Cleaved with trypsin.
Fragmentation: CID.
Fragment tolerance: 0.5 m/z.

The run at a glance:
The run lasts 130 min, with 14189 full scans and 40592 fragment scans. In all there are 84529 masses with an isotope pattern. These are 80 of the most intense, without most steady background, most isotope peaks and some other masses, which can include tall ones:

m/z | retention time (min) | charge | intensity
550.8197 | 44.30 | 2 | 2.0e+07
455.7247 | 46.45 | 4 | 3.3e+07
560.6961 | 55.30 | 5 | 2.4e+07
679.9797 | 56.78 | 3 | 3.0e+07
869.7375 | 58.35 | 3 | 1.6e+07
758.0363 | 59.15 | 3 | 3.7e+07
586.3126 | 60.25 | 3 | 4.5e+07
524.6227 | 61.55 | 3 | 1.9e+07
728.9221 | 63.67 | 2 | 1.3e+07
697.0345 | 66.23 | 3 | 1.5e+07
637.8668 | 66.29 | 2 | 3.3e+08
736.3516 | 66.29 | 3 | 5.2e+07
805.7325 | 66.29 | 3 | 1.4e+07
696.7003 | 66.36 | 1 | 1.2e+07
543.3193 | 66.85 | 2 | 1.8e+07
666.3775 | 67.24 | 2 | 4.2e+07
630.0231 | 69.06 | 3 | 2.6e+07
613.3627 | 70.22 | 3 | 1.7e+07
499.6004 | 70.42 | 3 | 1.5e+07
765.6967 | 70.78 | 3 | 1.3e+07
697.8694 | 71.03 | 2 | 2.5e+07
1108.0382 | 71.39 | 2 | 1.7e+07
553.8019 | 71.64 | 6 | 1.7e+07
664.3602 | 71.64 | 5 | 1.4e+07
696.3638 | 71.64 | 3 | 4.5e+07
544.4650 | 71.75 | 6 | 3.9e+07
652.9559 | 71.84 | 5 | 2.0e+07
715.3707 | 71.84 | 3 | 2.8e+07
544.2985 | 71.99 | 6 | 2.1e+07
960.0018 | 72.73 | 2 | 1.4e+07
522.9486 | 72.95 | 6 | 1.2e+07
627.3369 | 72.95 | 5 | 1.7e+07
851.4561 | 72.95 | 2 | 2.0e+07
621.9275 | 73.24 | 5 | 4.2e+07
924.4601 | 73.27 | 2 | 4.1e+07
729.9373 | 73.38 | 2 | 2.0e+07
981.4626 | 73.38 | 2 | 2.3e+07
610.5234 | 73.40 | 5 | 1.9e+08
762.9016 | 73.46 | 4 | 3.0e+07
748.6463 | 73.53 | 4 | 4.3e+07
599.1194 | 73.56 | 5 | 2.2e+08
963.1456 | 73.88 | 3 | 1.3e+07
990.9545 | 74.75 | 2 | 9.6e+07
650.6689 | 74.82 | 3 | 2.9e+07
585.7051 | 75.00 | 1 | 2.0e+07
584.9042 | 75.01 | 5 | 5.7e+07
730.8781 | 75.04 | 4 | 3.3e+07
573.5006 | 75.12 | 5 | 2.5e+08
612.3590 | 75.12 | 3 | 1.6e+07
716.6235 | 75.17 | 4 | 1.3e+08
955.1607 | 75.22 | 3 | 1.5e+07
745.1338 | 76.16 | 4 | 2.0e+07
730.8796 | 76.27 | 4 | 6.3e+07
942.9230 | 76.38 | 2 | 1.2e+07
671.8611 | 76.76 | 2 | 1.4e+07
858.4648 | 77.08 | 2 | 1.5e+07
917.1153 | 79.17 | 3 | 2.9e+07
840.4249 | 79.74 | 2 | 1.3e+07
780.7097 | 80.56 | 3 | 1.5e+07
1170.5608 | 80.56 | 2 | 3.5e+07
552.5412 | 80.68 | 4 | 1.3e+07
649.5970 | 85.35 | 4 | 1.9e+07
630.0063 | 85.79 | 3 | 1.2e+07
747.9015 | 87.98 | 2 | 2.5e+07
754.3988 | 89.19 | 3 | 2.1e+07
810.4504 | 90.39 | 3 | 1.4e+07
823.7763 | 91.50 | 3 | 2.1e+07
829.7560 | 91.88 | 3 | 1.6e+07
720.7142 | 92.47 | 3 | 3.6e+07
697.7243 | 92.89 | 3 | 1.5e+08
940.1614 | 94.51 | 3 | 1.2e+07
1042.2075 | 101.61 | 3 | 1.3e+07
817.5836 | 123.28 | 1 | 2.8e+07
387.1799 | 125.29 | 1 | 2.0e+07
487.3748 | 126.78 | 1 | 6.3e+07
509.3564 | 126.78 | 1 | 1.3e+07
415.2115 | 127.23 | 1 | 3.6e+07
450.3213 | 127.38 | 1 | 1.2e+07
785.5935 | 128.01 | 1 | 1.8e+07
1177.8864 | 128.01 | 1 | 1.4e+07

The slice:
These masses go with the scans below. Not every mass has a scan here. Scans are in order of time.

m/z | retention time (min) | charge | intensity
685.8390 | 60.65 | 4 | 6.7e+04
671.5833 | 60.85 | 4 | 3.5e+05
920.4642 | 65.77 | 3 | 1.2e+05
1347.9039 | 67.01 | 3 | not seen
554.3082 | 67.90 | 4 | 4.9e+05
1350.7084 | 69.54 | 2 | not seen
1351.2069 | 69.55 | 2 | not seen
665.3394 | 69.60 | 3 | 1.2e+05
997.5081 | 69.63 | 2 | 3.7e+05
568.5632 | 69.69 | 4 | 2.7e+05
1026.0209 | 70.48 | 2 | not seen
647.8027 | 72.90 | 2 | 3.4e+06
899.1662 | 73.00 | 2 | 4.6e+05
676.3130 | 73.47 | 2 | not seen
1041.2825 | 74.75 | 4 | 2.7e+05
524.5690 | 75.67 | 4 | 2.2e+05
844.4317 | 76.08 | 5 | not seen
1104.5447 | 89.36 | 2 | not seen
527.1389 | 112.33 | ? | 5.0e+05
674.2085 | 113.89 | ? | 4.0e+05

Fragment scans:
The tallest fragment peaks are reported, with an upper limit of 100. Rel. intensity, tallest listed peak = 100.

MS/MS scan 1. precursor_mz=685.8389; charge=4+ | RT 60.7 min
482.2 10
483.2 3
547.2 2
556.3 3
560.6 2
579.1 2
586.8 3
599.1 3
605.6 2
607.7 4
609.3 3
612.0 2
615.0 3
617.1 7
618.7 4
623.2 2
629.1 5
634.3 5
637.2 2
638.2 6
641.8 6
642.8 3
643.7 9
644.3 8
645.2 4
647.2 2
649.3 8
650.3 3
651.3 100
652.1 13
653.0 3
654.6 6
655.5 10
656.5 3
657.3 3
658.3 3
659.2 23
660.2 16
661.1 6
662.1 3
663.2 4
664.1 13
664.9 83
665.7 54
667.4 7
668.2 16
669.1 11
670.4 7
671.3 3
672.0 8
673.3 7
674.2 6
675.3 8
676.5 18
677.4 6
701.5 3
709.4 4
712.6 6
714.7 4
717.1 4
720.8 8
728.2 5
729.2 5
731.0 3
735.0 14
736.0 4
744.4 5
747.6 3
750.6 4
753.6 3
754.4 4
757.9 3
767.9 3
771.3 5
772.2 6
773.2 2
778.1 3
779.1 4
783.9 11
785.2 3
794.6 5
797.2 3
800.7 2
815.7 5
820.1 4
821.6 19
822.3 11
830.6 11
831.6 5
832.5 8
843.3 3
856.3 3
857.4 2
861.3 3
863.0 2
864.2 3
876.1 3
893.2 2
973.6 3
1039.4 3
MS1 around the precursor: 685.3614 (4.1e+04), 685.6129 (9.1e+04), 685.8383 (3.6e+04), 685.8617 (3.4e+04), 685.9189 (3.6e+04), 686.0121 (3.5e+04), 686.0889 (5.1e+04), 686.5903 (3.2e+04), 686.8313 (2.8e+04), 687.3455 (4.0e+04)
Best hit: unassigned

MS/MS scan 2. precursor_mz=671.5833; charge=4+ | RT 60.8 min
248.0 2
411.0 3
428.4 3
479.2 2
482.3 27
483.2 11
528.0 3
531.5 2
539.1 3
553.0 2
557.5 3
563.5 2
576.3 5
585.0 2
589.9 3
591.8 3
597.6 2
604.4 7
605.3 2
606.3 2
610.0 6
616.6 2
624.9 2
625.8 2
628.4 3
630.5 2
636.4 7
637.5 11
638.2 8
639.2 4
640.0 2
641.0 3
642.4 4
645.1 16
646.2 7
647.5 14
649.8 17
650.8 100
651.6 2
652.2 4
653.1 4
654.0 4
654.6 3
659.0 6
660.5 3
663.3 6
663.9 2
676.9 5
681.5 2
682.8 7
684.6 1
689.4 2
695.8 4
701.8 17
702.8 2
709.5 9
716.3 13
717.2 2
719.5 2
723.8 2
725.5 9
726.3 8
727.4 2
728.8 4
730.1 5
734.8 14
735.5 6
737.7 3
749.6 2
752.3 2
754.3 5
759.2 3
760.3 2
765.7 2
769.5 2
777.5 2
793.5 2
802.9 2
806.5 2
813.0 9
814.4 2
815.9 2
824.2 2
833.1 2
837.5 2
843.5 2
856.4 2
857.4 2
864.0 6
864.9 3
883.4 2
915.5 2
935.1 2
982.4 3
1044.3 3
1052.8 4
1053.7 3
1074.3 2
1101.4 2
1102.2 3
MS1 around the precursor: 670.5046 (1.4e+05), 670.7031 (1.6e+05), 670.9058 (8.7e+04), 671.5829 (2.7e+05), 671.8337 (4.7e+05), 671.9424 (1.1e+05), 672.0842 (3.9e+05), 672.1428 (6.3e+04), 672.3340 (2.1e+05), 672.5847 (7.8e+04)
Best hit: C(+57.02)SYQPTMEGVHTVHVTFAGVPIPR
Reliability: 99%
Peak labels:
y4 482.3
y7 709.5
y8 856.4
y18(3+) 649.8
y22(3+) 813.0
b4 539.1
b15(2+) 864.0
b19(3+) 701.8
b20(3+) 734.8
y6 or y12-H2O(2+) 638.2
y4+i 483.2

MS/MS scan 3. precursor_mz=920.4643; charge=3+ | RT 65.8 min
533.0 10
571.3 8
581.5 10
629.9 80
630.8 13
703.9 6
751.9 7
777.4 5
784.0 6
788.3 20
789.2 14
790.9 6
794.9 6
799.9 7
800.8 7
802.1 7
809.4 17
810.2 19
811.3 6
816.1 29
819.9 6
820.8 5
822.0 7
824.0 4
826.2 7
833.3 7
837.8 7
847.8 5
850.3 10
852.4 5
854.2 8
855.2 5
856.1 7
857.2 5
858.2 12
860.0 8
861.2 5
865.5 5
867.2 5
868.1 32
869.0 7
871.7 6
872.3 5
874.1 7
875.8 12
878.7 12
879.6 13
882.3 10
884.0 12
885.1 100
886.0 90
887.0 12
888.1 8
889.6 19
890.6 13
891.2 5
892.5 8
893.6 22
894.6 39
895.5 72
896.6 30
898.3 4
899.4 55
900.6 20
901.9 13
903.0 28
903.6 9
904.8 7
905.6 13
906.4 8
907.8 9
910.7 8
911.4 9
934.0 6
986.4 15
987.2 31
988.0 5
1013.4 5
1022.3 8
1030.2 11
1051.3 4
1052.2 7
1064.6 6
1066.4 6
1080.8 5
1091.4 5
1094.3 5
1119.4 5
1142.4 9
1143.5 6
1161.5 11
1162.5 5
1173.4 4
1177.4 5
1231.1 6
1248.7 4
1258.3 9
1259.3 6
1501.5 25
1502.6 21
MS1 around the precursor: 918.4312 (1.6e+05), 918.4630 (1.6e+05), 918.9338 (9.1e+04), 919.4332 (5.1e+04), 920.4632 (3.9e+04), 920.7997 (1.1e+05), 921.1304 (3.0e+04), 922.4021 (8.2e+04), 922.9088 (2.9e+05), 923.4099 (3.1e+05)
Best hit: (+57.02)-VREAFQPQEPDFPPPPPDLEQLR
Reliability: 25%
Also possible: VRE(+57.02)AFQPQEPDFPPPPPDLEQLR, 5%
The doubt is over which residue is modified.
Peak labels, taking the likeliest candidate:
y10 1161.5
y10(2+) 581.5
y11(2+) 629.9
y14(2+) 809.4
y17(2+) 986.4
b6 788.3
b7 885.1
b8 1013.4
b9 1142.4
b12 1501.5
b13(2+) 799.9
y7-H2O 852.4
y10+i 1162.5
b12+i 1502.6

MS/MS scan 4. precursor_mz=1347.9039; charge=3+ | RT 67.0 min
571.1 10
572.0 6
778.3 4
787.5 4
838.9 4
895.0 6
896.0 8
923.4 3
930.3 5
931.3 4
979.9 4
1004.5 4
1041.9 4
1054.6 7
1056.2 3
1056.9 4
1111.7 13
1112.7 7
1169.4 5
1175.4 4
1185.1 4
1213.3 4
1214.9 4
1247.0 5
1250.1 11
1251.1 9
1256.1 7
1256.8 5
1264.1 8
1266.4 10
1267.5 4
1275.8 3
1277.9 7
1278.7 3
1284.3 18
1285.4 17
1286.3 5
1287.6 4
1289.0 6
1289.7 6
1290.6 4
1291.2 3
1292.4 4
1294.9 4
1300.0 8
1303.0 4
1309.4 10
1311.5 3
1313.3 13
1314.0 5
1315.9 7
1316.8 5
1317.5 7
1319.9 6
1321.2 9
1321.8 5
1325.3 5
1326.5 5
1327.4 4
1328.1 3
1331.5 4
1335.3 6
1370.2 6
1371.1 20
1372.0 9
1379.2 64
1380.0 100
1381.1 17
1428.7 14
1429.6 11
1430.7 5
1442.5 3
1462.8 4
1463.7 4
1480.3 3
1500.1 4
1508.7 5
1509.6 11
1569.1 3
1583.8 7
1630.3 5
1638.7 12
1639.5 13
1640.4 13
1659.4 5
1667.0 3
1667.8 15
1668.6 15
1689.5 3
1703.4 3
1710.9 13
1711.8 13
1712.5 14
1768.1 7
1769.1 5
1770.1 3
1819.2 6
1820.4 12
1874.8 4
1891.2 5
Best hit: YIQTDSGPYC(+57.02)VPC(+57.02)YDNTFANTC(+57.02)AEC(+57.02)QQLIGHDSR picked at isotope +1
Reliability: 90%
Peak labels:
y5 571.1
y19(2+) 1111.7
y23(2+) 1379.2
y24(2+) 1428.7
y25(2+) 1508.7
y27(2+) 1638.7
y29(2+) 1710.9
b11 1284.3
b11-H2O 1266.4
b11+i 1285.4

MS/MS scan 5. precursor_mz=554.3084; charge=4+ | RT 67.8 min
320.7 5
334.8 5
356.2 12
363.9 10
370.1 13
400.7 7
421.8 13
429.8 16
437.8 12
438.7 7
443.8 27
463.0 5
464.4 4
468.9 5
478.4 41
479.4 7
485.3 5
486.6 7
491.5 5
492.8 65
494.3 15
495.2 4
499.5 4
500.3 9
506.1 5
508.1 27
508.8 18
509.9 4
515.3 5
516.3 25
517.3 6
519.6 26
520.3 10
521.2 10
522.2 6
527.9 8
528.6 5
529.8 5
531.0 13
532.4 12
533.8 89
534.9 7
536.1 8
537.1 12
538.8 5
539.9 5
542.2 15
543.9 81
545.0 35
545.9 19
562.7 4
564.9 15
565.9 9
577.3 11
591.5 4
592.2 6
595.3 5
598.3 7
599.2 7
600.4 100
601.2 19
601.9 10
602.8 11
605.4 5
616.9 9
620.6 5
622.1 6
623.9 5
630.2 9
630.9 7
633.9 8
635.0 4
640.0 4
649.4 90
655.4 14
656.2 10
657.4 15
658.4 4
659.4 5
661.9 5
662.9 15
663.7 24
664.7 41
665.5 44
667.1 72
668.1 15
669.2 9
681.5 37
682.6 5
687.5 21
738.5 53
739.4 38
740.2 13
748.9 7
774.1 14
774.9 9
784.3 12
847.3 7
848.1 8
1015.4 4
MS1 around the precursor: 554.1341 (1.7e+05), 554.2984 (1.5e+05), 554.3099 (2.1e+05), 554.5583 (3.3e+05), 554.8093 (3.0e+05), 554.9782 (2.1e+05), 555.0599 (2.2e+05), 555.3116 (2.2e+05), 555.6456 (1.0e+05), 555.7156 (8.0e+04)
Best hit: VHNVAFAFELMLDGGLKKPK
Reliability: 99%
Peak labels:
y4 500.3
y8(2+) 421.8
y9(2+) 478.4
y10(2+) 543.9
y11(2+) 600.4
y12(2+) 664.7
y13(2+) 738.5
y13(3+) 492.8
y14(2+) 774.1
b5 521.2
b9 1015.4
b10(2+) 564.9
b11(2+) 630.2
b8(2+) or y12(3+) 443.8

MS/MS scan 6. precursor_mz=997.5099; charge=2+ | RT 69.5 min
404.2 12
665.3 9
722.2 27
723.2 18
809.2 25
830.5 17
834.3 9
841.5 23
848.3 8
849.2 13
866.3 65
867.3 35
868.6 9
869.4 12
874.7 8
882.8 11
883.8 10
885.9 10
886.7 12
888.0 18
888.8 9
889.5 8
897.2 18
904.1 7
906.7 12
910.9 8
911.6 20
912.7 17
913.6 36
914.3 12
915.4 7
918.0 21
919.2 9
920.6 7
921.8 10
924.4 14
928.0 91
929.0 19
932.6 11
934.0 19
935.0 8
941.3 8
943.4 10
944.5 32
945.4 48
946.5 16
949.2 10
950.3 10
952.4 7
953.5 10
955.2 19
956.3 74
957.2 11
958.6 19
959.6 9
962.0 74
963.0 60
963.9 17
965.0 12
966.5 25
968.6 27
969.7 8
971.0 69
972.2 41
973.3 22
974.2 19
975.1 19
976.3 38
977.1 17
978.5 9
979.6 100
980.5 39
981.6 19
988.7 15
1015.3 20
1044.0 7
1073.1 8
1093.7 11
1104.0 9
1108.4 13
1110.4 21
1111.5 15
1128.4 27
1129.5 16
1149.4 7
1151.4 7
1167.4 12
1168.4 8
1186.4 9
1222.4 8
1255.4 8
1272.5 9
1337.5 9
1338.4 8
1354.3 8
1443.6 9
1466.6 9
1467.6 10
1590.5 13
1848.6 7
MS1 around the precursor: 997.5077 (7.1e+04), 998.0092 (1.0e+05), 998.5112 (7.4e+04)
Best hit: SLLTLEDNELGSGNFGTVK
Reliability: 99%
Peak labels:
y4 404.2
y6 665.3
y7 722.2
y8 809.2
y9 866.3
y10 979.6
y11 1108.4
y12 1222.4
y13 1337.5
y14 1466.6
b9 1015.3
b10 1128.4
b12 1272.5
b14 1443.6
y9-H2O 848.3
b10-H2O 1110.4
b11-H2O 1167.4
b12-NH3 1255.4
p-H2O(2+) 988.7
y9+i 867.3
y10+i 980.5
b10-H2O+i 1111.5
b10+i 1129.5
y13+i 1338.4
y14+i 1467.6

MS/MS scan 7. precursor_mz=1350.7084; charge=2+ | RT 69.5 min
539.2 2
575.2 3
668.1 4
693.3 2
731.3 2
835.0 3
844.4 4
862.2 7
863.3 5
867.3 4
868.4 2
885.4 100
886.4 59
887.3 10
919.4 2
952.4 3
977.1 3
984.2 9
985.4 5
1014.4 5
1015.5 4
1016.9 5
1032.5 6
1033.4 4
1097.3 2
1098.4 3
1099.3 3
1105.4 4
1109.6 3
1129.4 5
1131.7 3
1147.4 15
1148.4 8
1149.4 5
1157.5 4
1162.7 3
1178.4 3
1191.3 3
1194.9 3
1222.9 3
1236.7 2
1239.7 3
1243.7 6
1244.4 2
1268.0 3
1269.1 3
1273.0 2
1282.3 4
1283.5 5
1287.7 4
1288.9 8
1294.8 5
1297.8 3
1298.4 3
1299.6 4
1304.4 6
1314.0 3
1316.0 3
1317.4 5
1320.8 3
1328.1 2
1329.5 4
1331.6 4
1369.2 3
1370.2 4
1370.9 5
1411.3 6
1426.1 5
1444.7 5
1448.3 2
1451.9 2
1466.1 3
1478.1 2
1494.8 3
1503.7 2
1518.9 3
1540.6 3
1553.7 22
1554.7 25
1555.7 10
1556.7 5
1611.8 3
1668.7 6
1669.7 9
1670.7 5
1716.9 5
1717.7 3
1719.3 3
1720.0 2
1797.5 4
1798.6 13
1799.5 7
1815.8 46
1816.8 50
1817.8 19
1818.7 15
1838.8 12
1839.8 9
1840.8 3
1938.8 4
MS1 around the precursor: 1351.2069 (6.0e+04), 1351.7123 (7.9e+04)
Best hit: TIYISGQVGLDPSSGQLVPGGVVEEAK
Reliability: 99%
Peak labels:
y5 575.2
y7 731.3
y9 885.4
y10 984.2
y16 1553.7
y17 1668.7
y19 1838.8
b8 862.2
b9 919.4
b10 1032.5
b11 1147.4
b12 1244.4
b13 1331.6
b17 1716.9
b18 1815.8
y9-H2O 867.3
b8-H2O 844.4
b10-H2O 1014.4
b11-H2O 1129.4
b18-NH3 1798.6
b8+i 863.3
y9+i 886.4
y10+i 985.4
b11+i 1148.4
y16+i 1554.7
b18-NH3+i 1799.5
b18+i 1816.8
y19+i 1839.8

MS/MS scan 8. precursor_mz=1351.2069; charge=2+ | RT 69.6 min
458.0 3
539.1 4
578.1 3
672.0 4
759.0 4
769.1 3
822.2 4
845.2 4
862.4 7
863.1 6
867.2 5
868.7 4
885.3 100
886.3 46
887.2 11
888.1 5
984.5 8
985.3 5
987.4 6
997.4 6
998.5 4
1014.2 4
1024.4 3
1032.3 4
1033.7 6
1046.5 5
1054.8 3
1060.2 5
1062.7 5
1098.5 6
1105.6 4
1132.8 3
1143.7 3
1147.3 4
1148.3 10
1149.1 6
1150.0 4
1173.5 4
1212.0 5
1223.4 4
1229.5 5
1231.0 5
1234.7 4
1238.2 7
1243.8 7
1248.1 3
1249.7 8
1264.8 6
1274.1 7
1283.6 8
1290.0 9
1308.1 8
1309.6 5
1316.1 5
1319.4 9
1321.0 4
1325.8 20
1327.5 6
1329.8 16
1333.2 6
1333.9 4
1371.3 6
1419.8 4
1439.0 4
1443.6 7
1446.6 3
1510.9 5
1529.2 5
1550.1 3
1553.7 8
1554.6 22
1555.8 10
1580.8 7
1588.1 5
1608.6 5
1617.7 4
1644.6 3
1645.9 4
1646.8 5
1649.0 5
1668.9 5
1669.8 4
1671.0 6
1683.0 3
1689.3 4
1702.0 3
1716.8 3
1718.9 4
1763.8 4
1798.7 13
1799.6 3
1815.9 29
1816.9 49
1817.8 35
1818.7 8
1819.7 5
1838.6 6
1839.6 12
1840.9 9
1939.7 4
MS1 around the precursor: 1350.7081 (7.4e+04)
Best hit: not identified

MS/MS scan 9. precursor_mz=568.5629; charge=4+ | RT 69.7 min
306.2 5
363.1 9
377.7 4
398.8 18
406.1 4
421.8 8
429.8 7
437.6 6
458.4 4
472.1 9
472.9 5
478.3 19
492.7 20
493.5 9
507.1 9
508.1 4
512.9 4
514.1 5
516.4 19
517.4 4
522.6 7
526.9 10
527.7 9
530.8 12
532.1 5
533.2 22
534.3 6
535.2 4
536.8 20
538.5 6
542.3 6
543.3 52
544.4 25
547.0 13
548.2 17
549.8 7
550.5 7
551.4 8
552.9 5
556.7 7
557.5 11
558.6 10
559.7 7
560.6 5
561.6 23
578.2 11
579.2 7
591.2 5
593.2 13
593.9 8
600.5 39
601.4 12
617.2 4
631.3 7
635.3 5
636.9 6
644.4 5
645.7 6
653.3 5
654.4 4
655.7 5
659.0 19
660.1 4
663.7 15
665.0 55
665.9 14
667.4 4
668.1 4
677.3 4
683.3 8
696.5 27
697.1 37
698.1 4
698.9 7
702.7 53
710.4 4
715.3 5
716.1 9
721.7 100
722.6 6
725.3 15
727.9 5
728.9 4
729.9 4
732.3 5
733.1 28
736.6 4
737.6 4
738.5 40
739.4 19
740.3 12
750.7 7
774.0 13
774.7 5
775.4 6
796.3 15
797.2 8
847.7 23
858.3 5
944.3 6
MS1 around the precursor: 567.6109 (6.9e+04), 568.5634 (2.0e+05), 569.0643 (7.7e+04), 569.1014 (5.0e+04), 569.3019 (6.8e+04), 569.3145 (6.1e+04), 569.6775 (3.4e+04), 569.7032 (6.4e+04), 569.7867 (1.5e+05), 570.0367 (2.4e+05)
Against scan 5, this peptide measures about 57.02 Da heavier. Shared peaks include that scan's y9(2+), y11(2+), y12(2+), y13(2+) and y14(2+). Shifted by that mass, divided by the ion's charge: that scan's b5 to 578.2, b10(2+) to 593.2, b11(2+) to 659.0.
Best hit: (+57.02)-VHNVAFAFELMLDGGLKKPK
Reliability: 50%
Also possible: VH(+57.02)NVAFAFELMLDGGLKKPK, 15%
The doubt is over which residue is modified.
Peak labels, taking the likeliest candidate:
y9(2+) 478.3
y11(2+) 600.5
y12(2+) 665.0
y13(2+) 738.5
y14(2+) 774.0
y15(2+) 847.7
b4 507.1
b5 578.2
b6 725.3
b7 796.3
b7(2+) 398.8
b9(2+) 536.8
b10(2+) 593.2
b11(2+) 659.0
y10(3+) or b6(2+) 363.1
b7+i 797.2

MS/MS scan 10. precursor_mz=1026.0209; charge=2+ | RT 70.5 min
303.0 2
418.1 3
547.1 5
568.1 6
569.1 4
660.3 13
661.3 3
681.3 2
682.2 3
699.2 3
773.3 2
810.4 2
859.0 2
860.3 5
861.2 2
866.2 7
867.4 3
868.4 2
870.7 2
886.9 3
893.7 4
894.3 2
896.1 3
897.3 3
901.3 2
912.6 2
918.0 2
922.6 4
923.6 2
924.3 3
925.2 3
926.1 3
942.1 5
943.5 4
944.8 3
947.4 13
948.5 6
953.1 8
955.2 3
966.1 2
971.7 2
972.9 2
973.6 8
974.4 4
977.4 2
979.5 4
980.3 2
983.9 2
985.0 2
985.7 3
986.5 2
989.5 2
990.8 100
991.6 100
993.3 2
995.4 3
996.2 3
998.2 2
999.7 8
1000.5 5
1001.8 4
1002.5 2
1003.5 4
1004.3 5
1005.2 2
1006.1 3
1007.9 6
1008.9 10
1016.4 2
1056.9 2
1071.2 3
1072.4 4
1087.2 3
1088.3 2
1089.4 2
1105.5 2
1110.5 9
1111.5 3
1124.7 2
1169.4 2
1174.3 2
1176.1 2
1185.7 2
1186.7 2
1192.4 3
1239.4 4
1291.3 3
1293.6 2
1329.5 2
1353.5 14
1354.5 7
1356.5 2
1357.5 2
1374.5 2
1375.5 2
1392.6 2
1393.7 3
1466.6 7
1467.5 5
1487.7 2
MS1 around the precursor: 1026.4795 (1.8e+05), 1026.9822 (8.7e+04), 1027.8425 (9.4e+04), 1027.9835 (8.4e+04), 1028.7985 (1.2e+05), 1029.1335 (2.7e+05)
Best hit: (+57.02)-SLLTLEDNELGSGNFGTVK
Reliability: 25%
Peak labels:
y10 979.5
y14 1466.6
b8 943.5
b10 1185.7
y13-H2O(2+) 660.3
y14+i 1467.5

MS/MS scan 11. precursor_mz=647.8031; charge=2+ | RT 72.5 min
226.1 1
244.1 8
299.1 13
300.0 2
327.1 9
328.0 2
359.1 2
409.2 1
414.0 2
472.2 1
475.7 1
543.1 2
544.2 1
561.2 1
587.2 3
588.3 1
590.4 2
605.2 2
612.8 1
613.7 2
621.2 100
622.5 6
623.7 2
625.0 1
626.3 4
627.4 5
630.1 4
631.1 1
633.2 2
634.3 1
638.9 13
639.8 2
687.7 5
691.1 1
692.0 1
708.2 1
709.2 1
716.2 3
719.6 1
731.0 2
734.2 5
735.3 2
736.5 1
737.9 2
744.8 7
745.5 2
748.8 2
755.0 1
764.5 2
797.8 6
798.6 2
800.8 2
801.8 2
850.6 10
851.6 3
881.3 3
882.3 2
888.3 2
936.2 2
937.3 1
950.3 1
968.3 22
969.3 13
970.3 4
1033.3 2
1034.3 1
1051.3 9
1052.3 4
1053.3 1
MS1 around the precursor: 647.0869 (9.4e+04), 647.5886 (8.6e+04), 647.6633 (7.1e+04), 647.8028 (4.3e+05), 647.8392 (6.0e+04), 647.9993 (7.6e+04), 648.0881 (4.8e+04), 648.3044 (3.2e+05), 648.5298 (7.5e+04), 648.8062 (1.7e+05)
Best hit: YYSFFDLDPK
Reliability: 99%
Peak labels:
y2 244.1
y3 359.1
y5 587.2
y6 734.2
y7 881.3
y8 968.3
b2 327.1
b3 414.0
b8 1051.3
y6-H2O 716.2
b4-H2O 543.1
a2 299.1
p-H2O(2+) 638.9
y6+i 735.3
y8+i 969.3
b8+i 1052.3

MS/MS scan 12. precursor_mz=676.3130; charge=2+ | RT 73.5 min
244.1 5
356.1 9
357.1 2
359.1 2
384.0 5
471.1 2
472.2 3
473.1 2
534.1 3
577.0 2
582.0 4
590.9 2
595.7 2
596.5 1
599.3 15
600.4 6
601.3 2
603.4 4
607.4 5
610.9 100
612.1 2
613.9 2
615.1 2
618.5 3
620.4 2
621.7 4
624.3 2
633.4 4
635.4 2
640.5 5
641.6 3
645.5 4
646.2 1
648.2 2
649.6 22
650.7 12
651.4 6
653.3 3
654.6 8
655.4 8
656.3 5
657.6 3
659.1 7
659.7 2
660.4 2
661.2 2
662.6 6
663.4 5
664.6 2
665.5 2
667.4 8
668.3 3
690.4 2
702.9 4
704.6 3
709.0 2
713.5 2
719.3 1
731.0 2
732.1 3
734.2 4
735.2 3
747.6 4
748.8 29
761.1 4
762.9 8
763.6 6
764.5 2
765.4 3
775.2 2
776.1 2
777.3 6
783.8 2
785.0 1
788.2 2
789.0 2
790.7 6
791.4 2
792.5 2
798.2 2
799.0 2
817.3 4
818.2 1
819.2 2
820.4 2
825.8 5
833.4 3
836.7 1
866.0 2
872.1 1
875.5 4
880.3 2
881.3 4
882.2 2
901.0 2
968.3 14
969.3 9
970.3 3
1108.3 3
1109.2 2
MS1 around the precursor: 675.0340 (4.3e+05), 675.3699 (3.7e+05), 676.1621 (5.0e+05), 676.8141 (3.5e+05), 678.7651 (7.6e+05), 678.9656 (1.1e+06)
Best hit: (+57.02)-YYSFFDLDPK
Reliability: 40%
Peak labels:
y2 244.1
y4 472.2
y8 968.3
b2 384.0
b5 765.4
a2 356.1
p-H2O(2+) 667.4
y8+i 969.3

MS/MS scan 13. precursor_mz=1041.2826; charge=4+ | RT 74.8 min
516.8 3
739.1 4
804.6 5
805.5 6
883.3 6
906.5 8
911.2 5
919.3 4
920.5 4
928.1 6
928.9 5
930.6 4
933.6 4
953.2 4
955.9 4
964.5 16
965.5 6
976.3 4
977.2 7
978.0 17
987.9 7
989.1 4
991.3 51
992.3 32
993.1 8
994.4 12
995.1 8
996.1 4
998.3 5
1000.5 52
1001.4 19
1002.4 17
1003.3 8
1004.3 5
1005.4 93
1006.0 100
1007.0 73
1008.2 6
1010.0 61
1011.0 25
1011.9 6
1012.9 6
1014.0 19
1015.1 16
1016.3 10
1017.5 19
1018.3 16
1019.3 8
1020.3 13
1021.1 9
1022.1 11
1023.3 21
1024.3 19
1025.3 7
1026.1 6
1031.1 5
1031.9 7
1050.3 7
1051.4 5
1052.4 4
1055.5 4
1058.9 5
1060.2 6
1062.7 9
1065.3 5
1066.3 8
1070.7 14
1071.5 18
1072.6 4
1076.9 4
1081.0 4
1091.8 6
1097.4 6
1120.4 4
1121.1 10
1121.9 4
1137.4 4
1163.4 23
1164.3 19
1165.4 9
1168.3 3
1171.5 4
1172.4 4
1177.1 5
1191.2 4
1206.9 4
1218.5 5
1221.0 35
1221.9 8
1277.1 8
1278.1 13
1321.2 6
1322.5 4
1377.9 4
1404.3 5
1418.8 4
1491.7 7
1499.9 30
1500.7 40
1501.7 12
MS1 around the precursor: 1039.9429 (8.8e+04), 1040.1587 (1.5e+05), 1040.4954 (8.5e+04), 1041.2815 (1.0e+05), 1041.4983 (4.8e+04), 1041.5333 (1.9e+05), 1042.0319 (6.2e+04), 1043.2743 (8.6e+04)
Best hit: C(+57.02)RC(+57.02)TNTISGIPFNSISLVNVYRPGVHC(+57.02)ADVEVIATLK picked at isotope +1
Reliability: 90%
Peak labels:
y11 1218.5
y17(2+) 964.5
y18(2+) 1014.0
y19(2+) 1071.5
y21(2+) 1177.1
y22(2+) 1221.0
y25(2+) 1377.9
y27(2+) 1499.9
y27(3+) 1000.5
b7 906.5
b9 1050.3
b10 1163.4
b9+i 1051.4
b10+i 1164.3

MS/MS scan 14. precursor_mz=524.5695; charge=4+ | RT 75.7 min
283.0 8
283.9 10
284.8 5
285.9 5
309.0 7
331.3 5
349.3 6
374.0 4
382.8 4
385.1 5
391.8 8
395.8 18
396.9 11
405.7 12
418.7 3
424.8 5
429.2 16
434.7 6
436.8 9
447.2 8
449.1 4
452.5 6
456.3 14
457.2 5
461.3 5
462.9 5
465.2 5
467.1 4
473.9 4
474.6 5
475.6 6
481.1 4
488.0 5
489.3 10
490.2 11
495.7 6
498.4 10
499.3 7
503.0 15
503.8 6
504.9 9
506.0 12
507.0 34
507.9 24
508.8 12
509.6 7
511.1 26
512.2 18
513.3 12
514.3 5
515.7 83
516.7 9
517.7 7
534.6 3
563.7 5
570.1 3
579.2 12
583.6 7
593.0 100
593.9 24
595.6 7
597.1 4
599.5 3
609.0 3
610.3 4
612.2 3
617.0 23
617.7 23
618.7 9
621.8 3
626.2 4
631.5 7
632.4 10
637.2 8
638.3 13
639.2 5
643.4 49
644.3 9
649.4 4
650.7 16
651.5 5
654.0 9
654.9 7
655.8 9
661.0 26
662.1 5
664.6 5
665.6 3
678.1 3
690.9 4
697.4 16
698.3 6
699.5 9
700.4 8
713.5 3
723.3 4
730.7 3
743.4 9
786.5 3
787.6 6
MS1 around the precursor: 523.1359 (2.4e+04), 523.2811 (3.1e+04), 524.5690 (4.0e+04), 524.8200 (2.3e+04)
Best hit: LAKPLSSLTPLILAAKEAMK
Reliability: 98%
Peak labels:
y11(2+) 593.0
y12(2+) 643.4
y14(2+) 743.4
b7 697.4
b8(2+) 405.7
b9(2+) 456.3
b10(2+) 504.9
b7+i 698.3

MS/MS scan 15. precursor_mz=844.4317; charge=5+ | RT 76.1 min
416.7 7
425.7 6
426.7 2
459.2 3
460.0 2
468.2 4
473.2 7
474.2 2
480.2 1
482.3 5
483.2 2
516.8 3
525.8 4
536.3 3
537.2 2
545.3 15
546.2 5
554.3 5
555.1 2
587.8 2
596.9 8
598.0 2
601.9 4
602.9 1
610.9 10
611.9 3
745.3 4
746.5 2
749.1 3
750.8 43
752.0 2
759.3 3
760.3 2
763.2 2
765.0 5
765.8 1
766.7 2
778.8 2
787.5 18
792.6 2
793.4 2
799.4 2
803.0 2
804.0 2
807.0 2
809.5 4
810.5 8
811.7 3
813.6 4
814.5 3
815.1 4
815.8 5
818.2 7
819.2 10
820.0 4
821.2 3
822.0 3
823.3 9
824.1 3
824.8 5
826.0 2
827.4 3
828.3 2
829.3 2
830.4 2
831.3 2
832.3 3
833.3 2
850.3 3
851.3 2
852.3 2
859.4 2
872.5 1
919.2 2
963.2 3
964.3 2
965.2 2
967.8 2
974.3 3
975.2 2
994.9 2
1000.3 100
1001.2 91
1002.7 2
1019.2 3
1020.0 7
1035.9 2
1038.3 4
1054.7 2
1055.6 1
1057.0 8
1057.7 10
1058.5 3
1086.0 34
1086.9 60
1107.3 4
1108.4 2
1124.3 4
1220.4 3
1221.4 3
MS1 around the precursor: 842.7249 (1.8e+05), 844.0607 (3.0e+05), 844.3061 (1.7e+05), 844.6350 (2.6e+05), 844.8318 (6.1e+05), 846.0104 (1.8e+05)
Best hit: (+57.02)-C(+57.02)RC(+57.02)TNTISGIPFNSISLVNVYRPGVHC(+57.02)ADVEVIATLK
Reliability: 35%
Peak labels:
y5 545.3
y27(3+) 1000.3
y29(3+) 1057.0
y30(3+) 1086.0
b6 850.3
b10(2+) 610.9
y5+i 546.2
b6+i 851.3

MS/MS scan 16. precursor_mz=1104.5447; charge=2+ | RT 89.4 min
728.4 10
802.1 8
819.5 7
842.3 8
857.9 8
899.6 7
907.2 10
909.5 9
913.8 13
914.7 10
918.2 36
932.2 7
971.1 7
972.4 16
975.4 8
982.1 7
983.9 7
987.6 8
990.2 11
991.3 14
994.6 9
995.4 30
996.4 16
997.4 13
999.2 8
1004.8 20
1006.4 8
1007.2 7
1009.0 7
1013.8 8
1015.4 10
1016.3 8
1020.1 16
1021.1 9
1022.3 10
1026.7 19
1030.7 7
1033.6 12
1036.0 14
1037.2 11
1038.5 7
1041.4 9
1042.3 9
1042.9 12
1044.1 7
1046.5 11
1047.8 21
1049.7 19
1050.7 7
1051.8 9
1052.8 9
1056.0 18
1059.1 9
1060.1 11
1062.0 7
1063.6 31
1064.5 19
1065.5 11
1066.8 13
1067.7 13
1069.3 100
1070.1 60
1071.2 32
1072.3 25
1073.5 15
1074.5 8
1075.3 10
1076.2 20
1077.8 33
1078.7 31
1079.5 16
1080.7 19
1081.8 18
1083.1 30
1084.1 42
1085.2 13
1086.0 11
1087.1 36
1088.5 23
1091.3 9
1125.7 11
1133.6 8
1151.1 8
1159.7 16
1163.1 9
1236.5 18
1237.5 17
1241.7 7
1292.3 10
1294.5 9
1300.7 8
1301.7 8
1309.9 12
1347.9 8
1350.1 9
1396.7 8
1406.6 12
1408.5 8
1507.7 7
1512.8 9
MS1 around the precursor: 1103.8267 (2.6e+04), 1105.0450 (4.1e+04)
Best hit: (+57.02)-GGSDPETTGIQIWSEVFTVK
Reliability: 35%
Peak labels:
y8 995.4
y10 1236.5
y12 1406.6
y13 1507.7
y16(2+) 918.2
y19(2+) 1047.8
b10 972.4
y8+i 996.4
y10+i 1237.5

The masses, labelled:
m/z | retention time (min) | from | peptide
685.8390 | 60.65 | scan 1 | not assigned
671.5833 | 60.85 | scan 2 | C(+57.02)SYQPTMEGVHTVHVTFAGVPIPR
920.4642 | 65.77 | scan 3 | (+57.02)-VREAFQPQEPDFPPPPPDLEQLR (only a guess)
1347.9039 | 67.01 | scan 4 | YIQTDSGPYC(+57.02)VPC(+57.02)YDNTFANTC(+57.02)AEC(+57.02)QQLIGHDSR picked at isotope +1
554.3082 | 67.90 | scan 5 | VHNVAFAFELMLDGGLKKPK
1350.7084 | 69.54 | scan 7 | TIYISGQVGLDPSSGQLVPGGVVEEAK
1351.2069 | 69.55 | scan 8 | not assigned
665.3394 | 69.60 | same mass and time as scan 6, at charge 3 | SLLTLEDNELGSGNFGTVK
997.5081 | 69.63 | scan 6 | SLLTLEDNELGSGNFGTVK
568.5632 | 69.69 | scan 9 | (+57.02)-VHNVAFAFELMLDGGLKKPK (uncertain)
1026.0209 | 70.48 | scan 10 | (+57.02)-SLLTLEDNELGSGNFGTVK (only a guess)
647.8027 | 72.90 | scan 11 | YYSFFDLDPK
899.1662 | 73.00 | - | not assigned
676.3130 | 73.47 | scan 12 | (+57.02)-YYSFFDLDPK (only a guess)
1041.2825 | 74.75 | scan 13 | C(+57.02)RC(+57.02)TNTISGIPFNSISLVNVYRPGVHC(+57.02)ADVEVIATLK picked at isotope +1
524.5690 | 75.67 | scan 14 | LAKPLSSLTPLILAAKEAMK
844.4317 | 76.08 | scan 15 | (+57.02)-C(+57.02)RC(+57.02)TNTISGIPFNSISLVNVYRPGVHC(+57.02)ADVEVIATLK (only a guess)
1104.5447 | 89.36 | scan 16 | (+57.02)-GGSDPETTGIQIWSEVFTVK (only a guess)
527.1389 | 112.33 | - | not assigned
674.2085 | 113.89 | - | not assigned